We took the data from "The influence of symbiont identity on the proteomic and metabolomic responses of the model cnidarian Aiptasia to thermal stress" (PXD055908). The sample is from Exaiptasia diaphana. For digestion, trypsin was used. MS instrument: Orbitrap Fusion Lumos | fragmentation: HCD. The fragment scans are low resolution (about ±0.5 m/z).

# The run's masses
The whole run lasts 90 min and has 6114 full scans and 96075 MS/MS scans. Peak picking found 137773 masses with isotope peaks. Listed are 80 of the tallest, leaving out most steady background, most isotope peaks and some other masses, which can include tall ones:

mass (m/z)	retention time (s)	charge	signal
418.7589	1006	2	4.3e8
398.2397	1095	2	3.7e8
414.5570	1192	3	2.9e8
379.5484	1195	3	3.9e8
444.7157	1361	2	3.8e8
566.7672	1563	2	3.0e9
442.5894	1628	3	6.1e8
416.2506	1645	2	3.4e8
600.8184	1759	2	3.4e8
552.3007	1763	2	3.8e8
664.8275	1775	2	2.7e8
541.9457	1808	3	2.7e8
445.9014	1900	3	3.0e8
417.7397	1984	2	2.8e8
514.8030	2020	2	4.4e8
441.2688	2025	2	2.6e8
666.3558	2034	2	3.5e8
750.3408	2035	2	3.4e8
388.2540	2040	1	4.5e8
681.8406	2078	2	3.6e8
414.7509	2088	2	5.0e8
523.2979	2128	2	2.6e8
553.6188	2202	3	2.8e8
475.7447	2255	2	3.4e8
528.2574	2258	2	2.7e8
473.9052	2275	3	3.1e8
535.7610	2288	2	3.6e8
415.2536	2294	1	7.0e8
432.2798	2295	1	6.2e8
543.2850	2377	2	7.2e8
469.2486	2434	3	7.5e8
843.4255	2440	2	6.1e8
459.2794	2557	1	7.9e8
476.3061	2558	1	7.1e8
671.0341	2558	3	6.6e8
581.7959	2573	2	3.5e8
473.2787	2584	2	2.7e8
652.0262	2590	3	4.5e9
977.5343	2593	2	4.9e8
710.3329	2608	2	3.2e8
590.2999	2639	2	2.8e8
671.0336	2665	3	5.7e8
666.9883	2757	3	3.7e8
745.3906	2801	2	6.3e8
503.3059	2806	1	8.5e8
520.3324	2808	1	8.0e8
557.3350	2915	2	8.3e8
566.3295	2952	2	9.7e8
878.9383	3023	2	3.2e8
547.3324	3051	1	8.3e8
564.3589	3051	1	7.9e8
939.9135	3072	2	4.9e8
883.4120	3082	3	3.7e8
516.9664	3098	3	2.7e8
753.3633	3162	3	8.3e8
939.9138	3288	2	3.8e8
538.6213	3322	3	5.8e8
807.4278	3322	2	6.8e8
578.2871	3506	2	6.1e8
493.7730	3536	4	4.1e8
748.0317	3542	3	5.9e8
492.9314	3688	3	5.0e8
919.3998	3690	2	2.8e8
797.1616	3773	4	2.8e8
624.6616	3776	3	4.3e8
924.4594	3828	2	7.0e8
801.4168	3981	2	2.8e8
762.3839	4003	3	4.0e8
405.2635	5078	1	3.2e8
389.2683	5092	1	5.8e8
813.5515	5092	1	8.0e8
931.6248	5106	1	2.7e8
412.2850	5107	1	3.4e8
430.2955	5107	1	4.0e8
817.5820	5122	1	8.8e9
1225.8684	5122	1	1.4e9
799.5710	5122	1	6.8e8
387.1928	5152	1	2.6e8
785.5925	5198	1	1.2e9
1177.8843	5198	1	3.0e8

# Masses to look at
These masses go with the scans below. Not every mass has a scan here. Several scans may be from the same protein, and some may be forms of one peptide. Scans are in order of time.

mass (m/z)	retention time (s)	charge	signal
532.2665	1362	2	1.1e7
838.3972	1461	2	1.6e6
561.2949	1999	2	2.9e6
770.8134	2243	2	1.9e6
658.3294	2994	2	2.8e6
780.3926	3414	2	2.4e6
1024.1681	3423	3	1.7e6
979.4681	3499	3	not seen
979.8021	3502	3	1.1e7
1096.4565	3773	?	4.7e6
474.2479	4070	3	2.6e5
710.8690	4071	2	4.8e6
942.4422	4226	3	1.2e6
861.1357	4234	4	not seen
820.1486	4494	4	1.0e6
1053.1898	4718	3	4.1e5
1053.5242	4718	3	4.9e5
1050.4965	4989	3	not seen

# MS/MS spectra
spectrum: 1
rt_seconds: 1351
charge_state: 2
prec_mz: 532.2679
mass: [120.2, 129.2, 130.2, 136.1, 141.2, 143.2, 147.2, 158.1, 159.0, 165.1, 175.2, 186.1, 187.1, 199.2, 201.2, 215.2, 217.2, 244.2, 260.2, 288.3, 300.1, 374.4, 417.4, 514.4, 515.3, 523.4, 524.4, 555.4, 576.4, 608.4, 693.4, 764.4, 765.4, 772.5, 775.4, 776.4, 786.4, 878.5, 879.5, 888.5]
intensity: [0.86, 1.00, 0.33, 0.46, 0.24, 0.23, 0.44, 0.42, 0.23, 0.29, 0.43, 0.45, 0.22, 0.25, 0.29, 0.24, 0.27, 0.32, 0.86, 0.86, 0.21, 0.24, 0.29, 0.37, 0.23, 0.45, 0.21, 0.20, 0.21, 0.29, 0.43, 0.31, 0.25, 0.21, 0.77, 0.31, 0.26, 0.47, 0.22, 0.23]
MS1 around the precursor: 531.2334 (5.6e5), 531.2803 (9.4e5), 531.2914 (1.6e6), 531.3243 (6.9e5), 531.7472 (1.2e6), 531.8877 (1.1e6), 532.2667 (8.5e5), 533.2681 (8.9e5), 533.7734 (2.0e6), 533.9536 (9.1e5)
Sequence: NANAGLFNSR
Estimated confidence: good, 85%
From: Peptidase M3A/M3B catalytic domain-containing protein (A0A913YE44)
Matched peaks: {"120.2": "imm F", "158.1": "a2+", "175.2": "y1+", "186.1": "b2+", "300.1": "b3+", "693.4": "y6+", "764.4": "y7+", "878.5": "y8+", "879.5": "y8+ iso1"}

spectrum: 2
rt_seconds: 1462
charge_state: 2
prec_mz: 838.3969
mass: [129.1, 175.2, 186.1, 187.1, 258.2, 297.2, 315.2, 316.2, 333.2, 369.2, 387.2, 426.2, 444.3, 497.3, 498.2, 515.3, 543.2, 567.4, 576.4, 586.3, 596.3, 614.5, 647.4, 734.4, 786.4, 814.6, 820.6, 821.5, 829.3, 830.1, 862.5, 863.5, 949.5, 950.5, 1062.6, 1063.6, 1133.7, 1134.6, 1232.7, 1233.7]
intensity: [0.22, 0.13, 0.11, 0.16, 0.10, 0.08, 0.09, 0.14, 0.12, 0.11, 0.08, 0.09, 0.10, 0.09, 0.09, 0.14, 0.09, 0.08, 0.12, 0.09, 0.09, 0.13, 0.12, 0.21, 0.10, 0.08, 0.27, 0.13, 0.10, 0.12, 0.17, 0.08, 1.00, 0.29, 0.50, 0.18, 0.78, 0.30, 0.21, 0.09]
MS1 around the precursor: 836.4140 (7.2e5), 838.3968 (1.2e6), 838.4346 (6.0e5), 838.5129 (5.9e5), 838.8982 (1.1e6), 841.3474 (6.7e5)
Sequence: GAGEEVAISQSAGGEGTR
Estimated confidence: firm, 99%
From: AIG1-type G domain-containing protein (A0A913WR80)
Matched peaks: {"129.1": "b2+", "175.2": "y1+", "186.1": "b3+", "258.2": "y2-H2O+", "297.2": "b4-H2O+", "315.2": "b4+", "316.2": "y3-NH3+", "333.2": "y3+", "426.2": "b5-H2O+", "444.3": "b5+", "515.3": "a6+", "543.2": "b6+", "567.4": "y12++", "576.4": "y6+", "586.3": "a7+", "596.3": "b7-H2O+", "614.5": "b7+", "647.4": "y7+", "734.4": "y8+", "814.6": "b9+", "829.3": "parent-H2O++", "862.5": "y9+", "863.5": "y9+ iso1", "949.5": "y10+", "950.5": "y10+ iso1", "1062.6": "y11+", "1063.6": "y11+ iso1", "1133.7": "y12+", "1134.6": "y12+ iso1", "1232.7": "y13+", "1233.7": "y13+ iso1"}

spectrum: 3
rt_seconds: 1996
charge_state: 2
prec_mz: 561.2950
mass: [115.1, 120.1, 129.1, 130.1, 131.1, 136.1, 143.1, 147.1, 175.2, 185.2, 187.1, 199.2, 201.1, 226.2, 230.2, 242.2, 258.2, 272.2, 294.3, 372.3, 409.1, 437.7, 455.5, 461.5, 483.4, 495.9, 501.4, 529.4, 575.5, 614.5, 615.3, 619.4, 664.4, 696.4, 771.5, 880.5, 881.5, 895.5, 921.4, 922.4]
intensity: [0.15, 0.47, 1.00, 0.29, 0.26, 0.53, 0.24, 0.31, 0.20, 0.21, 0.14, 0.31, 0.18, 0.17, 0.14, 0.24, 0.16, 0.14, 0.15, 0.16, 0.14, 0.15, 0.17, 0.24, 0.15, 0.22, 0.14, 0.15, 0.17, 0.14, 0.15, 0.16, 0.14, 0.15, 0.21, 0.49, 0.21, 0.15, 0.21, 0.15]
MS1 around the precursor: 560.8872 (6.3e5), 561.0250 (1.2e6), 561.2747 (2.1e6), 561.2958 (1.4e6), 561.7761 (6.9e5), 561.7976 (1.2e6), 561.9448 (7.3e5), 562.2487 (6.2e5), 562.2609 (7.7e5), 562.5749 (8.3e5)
Sequence: LQTDIQEFK
Estimated confidence: fair, 75%
From: IST1 homolog (A0A913XP19), if the peptide is right
Matched peaks: {"120.1": "imm F", "129.1": "y1-H2O+", "147.1": "y1+", "242.2": "b2+", "294.3": "y2+", "664.4": "y5+", "880.5": "y7+", "881.5": "y7+ iso1"}

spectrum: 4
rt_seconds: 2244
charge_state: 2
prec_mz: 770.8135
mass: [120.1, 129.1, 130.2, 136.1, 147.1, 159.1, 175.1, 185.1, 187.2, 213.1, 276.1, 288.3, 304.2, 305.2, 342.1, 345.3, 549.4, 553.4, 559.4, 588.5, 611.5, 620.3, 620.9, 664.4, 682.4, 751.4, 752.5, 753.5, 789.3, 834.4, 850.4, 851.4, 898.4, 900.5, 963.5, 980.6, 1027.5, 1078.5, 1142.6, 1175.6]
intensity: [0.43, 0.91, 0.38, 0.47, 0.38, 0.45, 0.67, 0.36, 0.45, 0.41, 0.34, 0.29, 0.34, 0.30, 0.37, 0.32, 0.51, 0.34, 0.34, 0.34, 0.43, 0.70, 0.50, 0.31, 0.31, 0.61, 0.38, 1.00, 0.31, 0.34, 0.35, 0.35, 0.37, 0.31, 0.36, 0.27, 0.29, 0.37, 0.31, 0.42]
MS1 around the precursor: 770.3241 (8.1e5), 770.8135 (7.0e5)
Sequence: DADPDEM(ox)SDFNIR
Estimated confidence: firm, 99%
From: AIG1-type G domain-containing protein (A0A913WR80)
Matched peaks: {"120.1": "imm F", "159.1": "a2+", "175.1": "y1+", "187.2": "b2+", "288.3": "y2+", "549.4": "y4+", "620.3": "y10++", "664.4": "y5+", "751.4": "y6+", "752.5": "y6+ iso1", "898.4": "y7+", "1027.5": "y8+", "1142.6": "y9+"}

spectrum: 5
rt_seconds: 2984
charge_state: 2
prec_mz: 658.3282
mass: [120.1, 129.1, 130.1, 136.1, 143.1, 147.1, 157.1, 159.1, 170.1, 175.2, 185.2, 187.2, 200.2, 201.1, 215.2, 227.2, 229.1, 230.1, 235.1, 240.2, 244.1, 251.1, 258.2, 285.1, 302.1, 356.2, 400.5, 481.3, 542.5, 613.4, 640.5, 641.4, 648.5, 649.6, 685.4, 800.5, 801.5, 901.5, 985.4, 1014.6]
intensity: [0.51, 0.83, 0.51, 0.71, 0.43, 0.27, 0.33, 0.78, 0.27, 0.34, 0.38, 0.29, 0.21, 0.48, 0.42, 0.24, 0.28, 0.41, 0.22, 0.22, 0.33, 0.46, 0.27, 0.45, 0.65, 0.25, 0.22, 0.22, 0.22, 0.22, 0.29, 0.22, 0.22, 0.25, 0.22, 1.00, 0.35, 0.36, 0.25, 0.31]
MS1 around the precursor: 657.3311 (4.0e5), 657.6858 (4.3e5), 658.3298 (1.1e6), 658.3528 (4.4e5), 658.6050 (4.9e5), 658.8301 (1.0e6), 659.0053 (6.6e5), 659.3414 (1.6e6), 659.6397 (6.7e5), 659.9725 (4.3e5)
Sequence: WDLTPEEIANK
Estimated confidence: firm, 99%
From: Peptidase M3A/M3B catalytic domain-containing protein (A0A913YE44)
Matched peaks: {"129.1": "y1-H2O+", "147.1": "y1+", "302.1": "b2+", "613.4": "b5+", "649.6": "parent-H2O++", "685.4": "y6-H2O+", "800.5": "y7+", "801.5": "y7+ iso1", "901.5": "y8+", "1014.6": "y9+"}

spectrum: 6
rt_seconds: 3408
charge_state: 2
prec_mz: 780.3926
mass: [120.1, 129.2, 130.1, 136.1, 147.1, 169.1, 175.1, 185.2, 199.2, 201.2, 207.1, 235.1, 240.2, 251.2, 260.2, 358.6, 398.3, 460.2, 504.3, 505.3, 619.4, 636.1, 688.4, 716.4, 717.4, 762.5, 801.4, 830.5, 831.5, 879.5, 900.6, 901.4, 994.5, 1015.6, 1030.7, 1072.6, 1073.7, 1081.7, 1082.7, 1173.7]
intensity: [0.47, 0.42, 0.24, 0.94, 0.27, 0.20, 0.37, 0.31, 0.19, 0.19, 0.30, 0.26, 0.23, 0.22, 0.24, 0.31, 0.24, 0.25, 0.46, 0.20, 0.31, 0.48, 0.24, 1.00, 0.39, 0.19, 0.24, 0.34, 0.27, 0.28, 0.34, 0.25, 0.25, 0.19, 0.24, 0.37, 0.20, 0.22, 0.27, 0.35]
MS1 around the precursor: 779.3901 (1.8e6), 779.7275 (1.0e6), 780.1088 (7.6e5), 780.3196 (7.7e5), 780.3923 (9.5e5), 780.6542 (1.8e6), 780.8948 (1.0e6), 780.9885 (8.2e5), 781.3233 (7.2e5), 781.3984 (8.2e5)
Sequence: SDSPTGDVLLDEALK
Estimated confidence: firm, 99%
From: Golgi phosphoprotein 3 (A0A913XQ06)
Matched peaks: {"129.2": "y1-H2O+", "147.1": "y1+", "175.1": "a2+", "260.2": "y2+", "460.2": "y4+ or a5+", "636.1": "y12++", "688.4": "y6+", "801.4": "y7+", "900.6": "y8+", "901.4": "y8+ iso1", "1015.6": "y9+", "1072.6": "y10+", "1073.7": "y10+ iso1", "1173.7": "y11+"}

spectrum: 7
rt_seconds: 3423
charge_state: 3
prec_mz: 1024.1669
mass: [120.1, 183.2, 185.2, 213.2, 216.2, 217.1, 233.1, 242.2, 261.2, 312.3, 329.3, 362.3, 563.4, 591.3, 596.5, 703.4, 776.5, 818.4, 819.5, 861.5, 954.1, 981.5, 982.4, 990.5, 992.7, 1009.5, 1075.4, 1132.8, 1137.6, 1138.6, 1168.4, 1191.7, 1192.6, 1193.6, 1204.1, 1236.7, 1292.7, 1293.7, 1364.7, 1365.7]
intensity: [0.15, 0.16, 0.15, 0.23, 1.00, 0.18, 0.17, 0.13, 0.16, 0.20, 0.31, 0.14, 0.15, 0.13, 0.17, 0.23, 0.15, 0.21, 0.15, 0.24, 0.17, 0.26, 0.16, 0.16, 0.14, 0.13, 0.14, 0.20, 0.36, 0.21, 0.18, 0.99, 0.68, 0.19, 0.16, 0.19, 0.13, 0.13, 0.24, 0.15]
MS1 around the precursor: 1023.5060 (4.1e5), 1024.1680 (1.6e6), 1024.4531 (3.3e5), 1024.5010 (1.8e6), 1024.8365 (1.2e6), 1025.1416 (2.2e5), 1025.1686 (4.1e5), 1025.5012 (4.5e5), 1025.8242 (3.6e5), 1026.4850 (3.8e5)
Sequence: not identified

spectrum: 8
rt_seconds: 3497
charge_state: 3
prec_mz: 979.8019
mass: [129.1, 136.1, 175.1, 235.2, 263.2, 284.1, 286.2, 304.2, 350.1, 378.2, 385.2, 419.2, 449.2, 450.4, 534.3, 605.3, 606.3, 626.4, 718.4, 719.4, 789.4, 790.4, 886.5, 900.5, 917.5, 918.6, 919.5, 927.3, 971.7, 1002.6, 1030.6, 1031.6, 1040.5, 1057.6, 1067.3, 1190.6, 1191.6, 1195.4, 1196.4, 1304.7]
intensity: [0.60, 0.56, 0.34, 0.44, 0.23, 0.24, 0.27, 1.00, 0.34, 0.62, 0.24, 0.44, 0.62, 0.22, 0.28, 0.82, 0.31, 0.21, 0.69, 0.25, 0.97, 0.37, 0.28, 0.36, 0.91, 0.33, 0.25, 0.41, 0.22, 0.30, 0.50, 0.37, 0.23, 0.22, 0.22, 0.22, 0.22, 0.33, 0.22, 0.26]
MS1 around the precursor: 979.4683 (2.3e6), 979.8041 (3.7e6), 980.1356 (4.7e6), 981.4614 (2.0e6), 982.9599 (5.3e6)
Sequence: VYDAVGSLKPGEVTSENC(cam)LQALADDER via the M+1 peak
Estimated confidence: firm, 99%
From: Peptidase M3A/M3B catalytic domain-containing protein (A0A913YE44)
Matched peaks: {"136.1": "imm Y", "175.1": "y1+", "235.2": "a2+", "263.2": "b2+", "286.2": "y2-H2O+", "304.2": "y2+", "350.1": "a3+", "378.2": "b3+", "419.2": "y3+", "449.2": "b4+", "450.4": "b4+ iso1", "534.3": "y4+", "605.3": "y5+ or b6+", "718.4": "y6+", "719.4": "y6+ iso1", "789.4": "y7+", "790.4": "y7+ iso1", "886.5": "y25-H2O+++ or y25-NH3+++", "900.5": "y8-NH3+", "917.5": "y8+", "918.6": "y8+ iso1", "1002.6": "y18++", "1030.6": "y9+ or b10+", "1057.6": "y19-H2O++", "1190.6": "y10+", "1195.4": "y22++", "1304.7": "y11+"}

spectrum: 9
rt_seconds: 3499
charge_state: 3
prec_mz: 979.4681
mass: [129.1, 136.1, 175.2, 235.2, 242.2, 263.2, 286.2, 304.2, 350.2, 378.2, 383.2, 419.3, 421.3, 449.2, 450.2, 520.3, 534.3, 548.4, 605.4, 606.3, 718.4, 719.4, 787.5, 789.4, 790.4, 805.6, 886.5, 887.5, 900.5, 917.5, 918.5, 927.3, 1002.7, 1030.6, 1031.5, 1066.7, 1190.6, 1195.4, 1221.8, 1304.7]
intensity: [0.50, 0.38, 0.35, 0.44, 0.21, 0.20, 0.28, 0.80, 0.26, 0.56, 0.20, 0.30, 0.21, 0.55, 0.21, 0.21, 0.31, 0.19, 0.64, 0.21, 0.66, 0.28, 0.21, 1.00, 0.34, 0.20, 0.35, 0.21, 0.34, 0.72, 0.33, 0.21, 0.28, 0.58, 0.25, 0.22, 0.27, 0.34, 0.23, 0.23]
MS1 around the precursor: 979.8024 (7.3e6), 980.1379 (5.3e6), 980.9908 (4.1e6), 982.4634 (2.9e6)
Sequence: VYDAVGSLKPGEVTSENC(cam)LQALADDER
Estimated confidence: firm, 99%
From: Peptidase M3A/M3B catalytic domain-containing protein (A0A913YE44)
Matched peaks: {"136.1": "imm Y", "175.2": "y1+", "235.2": "a2+", "263.2": "b2+", "286.2": "y2-H2O+", "304.2": "y2+", "350.2": "a3+", "378.2": "b3+", "419.3": "y3+", "421.3": "a4+", "449.2": "b4+", "450.2": "b4+ iso1", "520.3": "a5+", "534.3": "y4+", "548.4": "b5+", "605.4": "b6+ or y5+", "718.4": "y6+", "719.4": "y6+ iso1", "787.5": "b8-H2O+", "789.4": "y7+", "790.4": "y7+ iso1", "805.6": "b8+", "900.5": "y8-NH3+", "917.5": "y8+", "918.5": "y8+ iso1", "1002.7": "y18++", "1030.6": "y9+ or b10+", "1066.7": "y19++", "1190.6": "y10+", "1195.4": "y22++", "1304.7": "y11+"}

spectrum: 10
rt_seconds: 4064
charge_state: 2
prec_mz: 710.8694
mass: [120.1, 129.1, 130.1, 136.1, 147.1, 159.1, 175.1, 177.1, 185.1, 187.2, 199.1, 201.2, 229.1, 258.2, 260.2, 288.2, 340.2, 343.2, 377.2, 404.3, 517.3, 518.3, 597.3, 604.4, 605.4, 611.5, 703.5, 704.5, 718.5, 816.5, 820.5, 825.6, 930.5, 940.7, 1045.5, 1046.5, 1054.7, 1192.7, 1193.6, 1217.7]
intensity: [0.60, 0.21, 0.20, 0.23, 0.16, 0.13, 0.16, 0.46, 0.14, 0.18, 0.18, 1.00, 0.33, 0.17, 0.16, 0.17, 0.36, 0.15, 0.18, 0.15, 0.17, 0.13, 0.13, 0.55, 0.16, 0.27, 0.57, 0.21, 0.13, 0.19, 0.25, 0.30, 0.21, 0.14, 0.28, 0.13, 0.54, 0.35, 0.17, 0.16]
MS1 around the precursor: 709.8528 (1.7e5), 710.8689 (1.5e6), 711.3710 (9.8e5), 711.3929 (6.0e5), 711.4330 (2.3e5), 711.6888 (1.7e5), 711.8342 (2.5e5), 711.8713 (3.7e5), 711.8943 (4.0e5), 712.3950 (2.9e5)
Sequence: DIFDNLVSLQEK
Estimated confidence: firm, 99%
From: Peptidase M3A/M3B catalytic domain-containing protein (A0A913YE44)
Matched peaks: {"120.1": "imm F", "129.1": "y1-H2O+", "147.1": "y1+", "201.2": "a2+", "229.1": "b2+", "258.2": "y2-H2O+", "343.2": "y6-H2O++", "404.3": "y3+", "517.3": "y4+", "604.4": "y5+", "703.5": "y6+", "704.5": "y6+ iso1", "718.5": "b6+", "816.5": "y7+", "930.5": "y8+", "1045.5": "y9+", "1046.5": "y9+ iso1", "1192.7": "y10+", "1193.6": "y10+ iso1"}

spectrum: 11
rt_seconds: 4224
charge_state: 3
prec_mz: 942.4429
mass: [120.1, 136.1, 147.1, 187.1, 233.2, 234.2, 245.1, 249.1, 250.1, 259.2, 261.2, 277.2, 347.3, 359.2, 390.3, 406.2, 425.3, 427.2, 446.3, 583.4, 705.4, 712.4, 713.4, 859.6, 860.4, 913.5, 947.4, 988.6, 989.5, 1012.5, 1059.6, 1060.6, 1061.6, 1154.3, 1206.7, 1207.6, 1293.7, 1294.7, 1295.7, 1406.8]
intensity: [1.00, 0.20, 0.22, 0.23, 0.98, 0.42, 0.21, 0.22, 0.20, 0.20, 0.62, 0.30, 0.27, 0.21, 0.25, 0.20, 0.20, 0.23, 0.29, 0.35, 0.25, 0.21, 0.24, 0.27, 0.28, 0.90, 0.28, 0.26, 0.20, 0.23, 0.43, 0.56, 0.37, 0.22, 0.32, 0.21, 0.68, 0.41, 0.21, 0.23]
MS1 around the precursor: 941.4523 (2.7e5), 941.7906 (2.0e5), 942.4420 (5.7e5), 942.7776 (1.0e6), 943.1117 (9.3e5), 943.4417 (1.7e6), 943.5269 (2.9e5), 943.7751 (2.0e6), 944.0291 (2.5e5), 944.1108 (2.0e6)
Sequence: IFEEADLDEDNQLSFAEFEHVISK
Estimated confidence: firm, 99%
From: EF-hand domain-containing protein (A0A913Y5A9)
Matched peaks: {"120.1": "imm F", "147.1": "y1+", "233.2": "a2+", "234.2": "y2+", "261.2": "b2+", "347.3": "y3+", "390.3": "b3+", "446.3": "y4+", "583.4": "y5+", "705.4": "b6+", "712.4": "y6+", "859.6": "y7+", "947.4": "y16++", "988.6": "y8+", "989.5": "y8+ iso1", "1059.6": "y9+", "1154.3": "y20++", "1206.7": "y10+", "1207.6": "y10+ iso1", "1293.7": "y11+", "1294.7": "y11+ iso1", "1406.8": "y12+"}

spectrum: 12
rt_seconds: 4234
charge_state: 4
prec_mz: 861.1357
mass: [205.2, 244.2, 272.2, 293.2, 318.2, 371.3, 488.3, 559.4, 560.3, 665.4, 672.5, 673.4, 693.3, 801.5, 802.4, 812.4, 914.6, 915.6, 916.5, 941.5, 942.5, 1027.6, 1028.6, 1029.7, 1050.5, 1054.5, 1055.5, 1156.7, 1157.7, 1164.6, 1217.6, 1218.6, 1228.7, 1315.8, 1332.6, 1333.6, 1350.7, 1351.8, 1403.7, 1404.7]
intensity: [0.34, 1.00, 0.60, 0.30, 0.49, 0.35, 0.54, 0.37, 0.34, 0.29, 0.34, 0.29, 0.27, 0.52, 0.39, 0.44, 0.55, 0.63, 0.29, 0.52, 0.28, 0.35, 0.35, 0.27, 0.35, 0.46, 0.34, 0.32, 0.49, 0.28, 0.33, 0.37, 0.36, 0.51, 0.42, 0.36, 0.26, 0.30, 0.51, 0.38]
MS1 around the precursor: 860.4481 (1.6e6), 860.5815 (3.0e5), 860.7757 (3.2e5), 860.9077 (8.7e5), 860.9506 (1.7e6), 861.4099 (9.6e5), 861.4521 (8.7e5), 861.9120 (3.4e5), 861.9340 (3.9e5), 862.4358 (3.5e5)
Sequence: none found

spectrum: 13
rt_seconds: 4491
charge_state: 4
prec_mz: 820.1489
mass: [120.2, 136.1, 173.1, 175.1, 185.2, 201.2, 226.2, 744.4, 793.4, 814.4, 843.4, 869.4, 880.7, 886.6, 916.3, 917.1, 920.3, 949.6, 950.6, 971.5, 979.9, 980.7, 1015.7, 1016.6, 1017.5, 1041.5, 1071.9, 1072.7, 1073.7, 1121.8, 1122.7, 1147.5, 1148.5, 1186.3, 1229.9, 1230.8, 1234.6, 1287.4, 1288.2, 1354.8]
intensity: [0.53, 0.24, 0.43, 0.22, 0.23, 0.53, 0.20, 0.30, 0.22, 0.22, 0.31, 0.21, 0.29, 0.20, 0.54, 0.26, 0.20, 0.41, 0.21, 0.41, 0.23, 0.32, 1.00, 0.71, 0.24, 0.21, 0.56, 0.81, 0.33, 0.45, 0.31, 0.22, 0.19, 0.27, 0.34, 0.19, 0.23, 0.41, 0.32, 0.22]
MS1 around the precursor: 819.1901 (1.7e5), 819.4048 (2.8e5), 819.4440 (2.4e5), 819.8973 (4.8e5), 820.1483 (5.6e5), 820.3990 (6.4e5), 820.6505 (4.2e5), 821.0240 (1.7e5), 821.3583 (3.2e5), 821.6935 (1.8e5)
Sequence: AEFGSVLDSEVIAQALEELKYDEYNC(cam)RK via the M+1 peak
Estimated confidence: good, 90%
From: Uncharacterized protein (A0A913YL53)
Matched peaks: {"120.2": "imm F", "136.1": "imm Y", "173.1": "a2+", "201.2": "b2+", "869.4": "y6+", "880.7": "b17++ or y13++", "916.3": "y14++", "979.9": "y15++", "1015.7": "y16++", "1071.9": "y17++", "1121.8": "y18++", "1147.5": "y8+", "1148.5": "y8+ iso1", "1186.3": "y19++", "1229.9": "y20++", "1287.4": "y21++"}

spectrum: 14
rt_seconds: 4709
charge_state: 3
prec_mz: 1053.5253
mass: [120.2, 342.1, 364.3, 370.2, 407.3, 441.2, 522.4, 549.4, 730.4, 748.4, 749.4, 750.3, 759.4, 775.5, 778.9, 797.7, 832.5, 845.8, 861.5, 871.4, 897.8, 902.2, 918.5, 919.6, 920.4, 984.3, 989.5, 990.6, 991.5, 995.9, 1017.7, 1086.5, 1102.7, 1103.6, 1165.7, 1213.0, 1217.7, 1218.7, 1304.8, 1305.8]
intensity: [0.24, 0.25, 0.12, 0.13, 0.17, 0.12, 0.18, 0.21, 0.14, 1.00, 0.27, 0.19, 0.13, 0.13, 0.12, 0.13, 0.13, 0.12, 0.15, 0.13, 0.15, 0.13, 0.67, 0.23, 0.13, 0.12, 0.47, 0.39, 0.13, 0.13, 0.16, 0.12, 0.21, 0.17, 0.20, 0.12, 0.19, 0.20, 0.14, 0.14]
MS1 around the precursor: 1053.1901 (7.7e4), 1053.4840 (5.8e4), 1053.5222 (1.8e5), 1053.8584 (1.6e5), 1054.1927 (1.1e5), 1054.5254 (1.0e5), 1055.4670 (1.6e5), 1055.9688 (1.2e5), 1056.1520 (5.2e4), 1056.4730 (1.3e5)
Sequence: FSSNLNEENTKLSFELSDLAGLPEDFIK via the M+1 peak
Estimated confidence: good, 85%
From: Peptidase M3A/M3B catalytic domain-containing protein (A0A913YE44)
Matched peaks: {"120.2": "imm F", "407.3": "y3+", "522.4": "y4+", "549.4": "b5+", "730.4": "y6-H2O+", "748.4": "y6+", "749.4": "y6+ iso1", "797.7": "b14-H2O++", "832.5": "y22+++", "861.5": "y7+", "871.4": "b15++", "918.5": "y8+", "919.6": "y8+ iso1", "989.5": "y9+", "1102.7": "y10+", "1103.6": "y10+ iso1", "1217.7": "y11+", "1304.8": "y12+"}

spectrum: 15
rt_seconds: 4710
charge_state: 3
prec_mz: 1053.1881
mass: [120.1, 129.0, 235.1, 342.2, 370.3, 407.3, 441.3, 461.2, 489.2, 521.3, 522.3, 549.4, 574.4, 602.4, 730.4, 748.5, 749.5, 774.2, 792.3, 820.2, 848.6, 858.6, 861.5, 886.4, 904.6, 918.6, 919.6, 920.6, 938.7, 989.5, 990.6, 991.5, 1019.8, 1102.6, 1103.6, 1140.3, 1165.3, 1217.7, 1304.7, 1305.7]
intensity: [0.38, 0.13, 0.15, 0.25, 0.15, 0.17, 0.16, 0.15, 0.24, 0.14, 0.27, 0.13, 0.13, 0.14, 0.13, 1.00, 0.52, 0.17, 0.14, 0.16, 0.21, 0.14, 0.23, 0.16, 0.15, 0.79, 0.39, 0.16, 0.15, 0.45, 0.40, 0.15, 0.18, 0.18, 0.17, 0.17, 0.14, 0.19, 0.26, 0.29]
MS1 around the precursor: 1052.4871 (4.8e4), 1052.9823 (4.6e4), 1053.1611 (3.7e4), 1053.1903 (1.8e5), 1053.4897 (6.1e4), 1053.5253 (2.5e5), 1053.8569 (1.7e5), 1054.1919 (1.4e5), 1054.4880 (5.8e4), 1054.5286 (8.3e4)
Sequence: FSSNLNEENTKLSFELSDLAGLPEDFIK
Estimated confidence: good, 90%
From: Peptidase M3A/M3B catalytic domain-containing protein (A0A913YE44)
Matched peaks: {"120.1": "imm F", "129.0": "y1-H2O+", "235.1": "b2+", "407.3": "y3+", "461.2": "b8++", "521.3": "a5+", "522.3": "y4+", "549.4": "b5+", "730.4": "y6-H2O+", "748.5": "y6+", "749.5": "y6+ iso1", "774.2": "y14++", "792.3": "b7+", "861.5": "y7+", "918.6": "y8+", "919.6": "y8+ iso1", "938.7": "y17-H2O++", "989.5": "y9+", "1102.6": "y10+", "1140.3": "b21-H2O++", "1217.7": "y11+", "1304.7": "y12+"}

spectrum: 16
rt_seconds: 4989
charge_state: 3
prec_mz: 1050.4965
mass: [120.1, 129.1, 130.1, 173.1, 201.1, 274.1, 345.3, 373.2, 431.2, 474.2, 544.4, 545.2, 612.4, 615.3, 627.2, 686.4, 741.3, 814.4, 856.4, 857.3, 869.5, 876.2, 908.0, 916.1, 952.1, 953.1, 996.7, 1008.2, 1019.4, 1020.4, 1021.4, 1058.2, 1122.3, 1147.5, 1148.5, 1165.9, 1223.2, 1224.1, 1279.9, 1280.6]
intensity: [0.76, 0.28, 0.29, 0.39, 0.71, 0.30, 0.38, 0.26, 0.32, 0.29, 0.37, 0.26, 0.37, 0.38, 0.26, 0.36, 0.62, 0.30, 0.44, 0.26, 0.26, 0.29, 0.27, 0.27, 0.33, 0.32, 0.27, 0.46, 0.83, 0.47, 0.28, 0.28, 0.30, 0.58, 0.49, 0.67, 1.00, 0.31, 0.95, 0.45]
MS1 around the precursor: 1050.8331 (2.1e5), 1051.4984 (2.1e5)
Sequence: AEFGSVLDSEVIAQALEELKYDEYNC(cam)R via the M+1 peak
Estimated confidence: good, 85%
From: Uncharacterized protein (A0A913YL53)
Matched peaks: {"120.1": "imm F", "173.1": "a2+", "201.1": "b2+", "431.2": "y3-H2O+", "474.2": "b5-H2O+", "612.4": "y4+", "686.4": "b7-H2O+", "741.3": "y5+", "856.4": "y6+", "857.3": "y6+ iso1", "916.1": "y14++", "1008.2": "y16++", "1019.4": "y7+", "1020.4": "y7+ iso1", "1122.3": "y18++", "1147.5": "y8+", "1148.5": "y8+ iso1", "1165.9": "y19++", "1223.2": "y20++", "1279.9": "y21++"}

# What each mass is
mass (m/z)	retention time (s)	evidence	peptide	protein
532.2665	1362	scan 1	NANAGLFNSR	Peptidase M3A/M3B catalytic domain-containing protein (A0A913YE44)
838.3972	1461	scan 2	GAGEEVAISQSAGGEGTR	AIG1-type G domain-containing protein (A0A913WR80)
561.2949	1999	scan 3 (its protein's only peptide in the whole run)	LQTDIQEFK (uncertain)	IST1 homolog (A0A913XP19), if the peptide is right (rests on one peptide)
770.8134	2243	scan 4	DADPDEM(ox)SDFNIR	AIG1-type G domain-containing protein (A0A913WR80)
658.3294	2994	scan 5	WDLTPEEIANK	Peptidase M3A/M3B catalytic domain-containing protein (A0A913YE44)
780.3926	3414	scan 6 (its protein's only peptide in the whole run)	SDSPTGDVLLDEALK	Golgi phosphoprotein 3 (A0A913XQ06) (rests on one peptide)
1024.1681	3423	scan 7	not assigned	-
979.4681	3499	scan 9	VYDAVGSLKPGEVTSENC(cam)LQALADDER	Peptidase M3A/M3B catalytic domain-containing protein (A0A913YE44)
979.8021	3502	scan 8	VYDAVGSLKPGEVTSENC(cam)LQALADDER via the M+1 peak	Peptidase M3A/M3B catalytic domain-containing protein (A0A913YE44)
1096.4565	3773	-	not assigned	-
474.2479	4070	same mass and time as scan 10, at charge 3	DIFDNLVSLQEK	Peptidase M3A/M3B catalytic domain-containing protein (A0A913YE44)
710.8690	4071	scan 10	DIFDNLVSLQEK	Peptidase M3A/M3B catalytic domain-containing protein (A0A913YE44)
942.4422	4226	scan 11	IFEEADLDEDNQLSFAEFEHVISK	EF-hand domain-containing protein (A0A913Y5A9)
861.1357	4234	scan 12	not assigned	-
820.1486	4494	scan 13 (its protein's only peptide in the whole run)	AEFGSVLDSEVIAQALEELKYDEYNC(cam)RK via the M+1 peak	Uncharacterized protein (A0A913YL53) (rests on one peptide)
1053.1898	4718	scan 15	FSSNLNEENTKLSFELSDLAGLPEDFIK	Peptidase M3A/M3B catalytic domain-containing protein (A0A913YE44)
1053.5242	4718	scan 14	FSSNLNEENTKLSFELSDLAGLPEDFIK via the M+1 peak	Peptidase M3A/M3B catalytic domain-containing protein (A0A913YE44)
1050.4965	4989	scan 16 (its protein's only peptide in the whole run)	AEFGSVLDSEVIAQALEELKYDEYNC(cam)R via the M+1 peak	Uncharacterized protein (A0A913YL53) (rests on one peptide)

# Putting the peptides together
- Scans 1, 5, 8, 9, 10, 14 and 15: 5 peptides of Peptidase M3A/M3B catalytic domain-containing protein (A0A913YE44). These scans cover residues 13-23, 34-60, 104-115, 164-191 and 305-314 of its 441 residues.
- Scans 2 and 4: 2 peptides of AIG1-type G domain-containing protein (A0A913WR80). These scans cover residues 34-46 and 70-87 of its 313 residues.
- Scans 13 and 16: 2 peptides of Uncharacterized protein (A0A913YL53). These scans cover residues 126-153 of its 338 residues.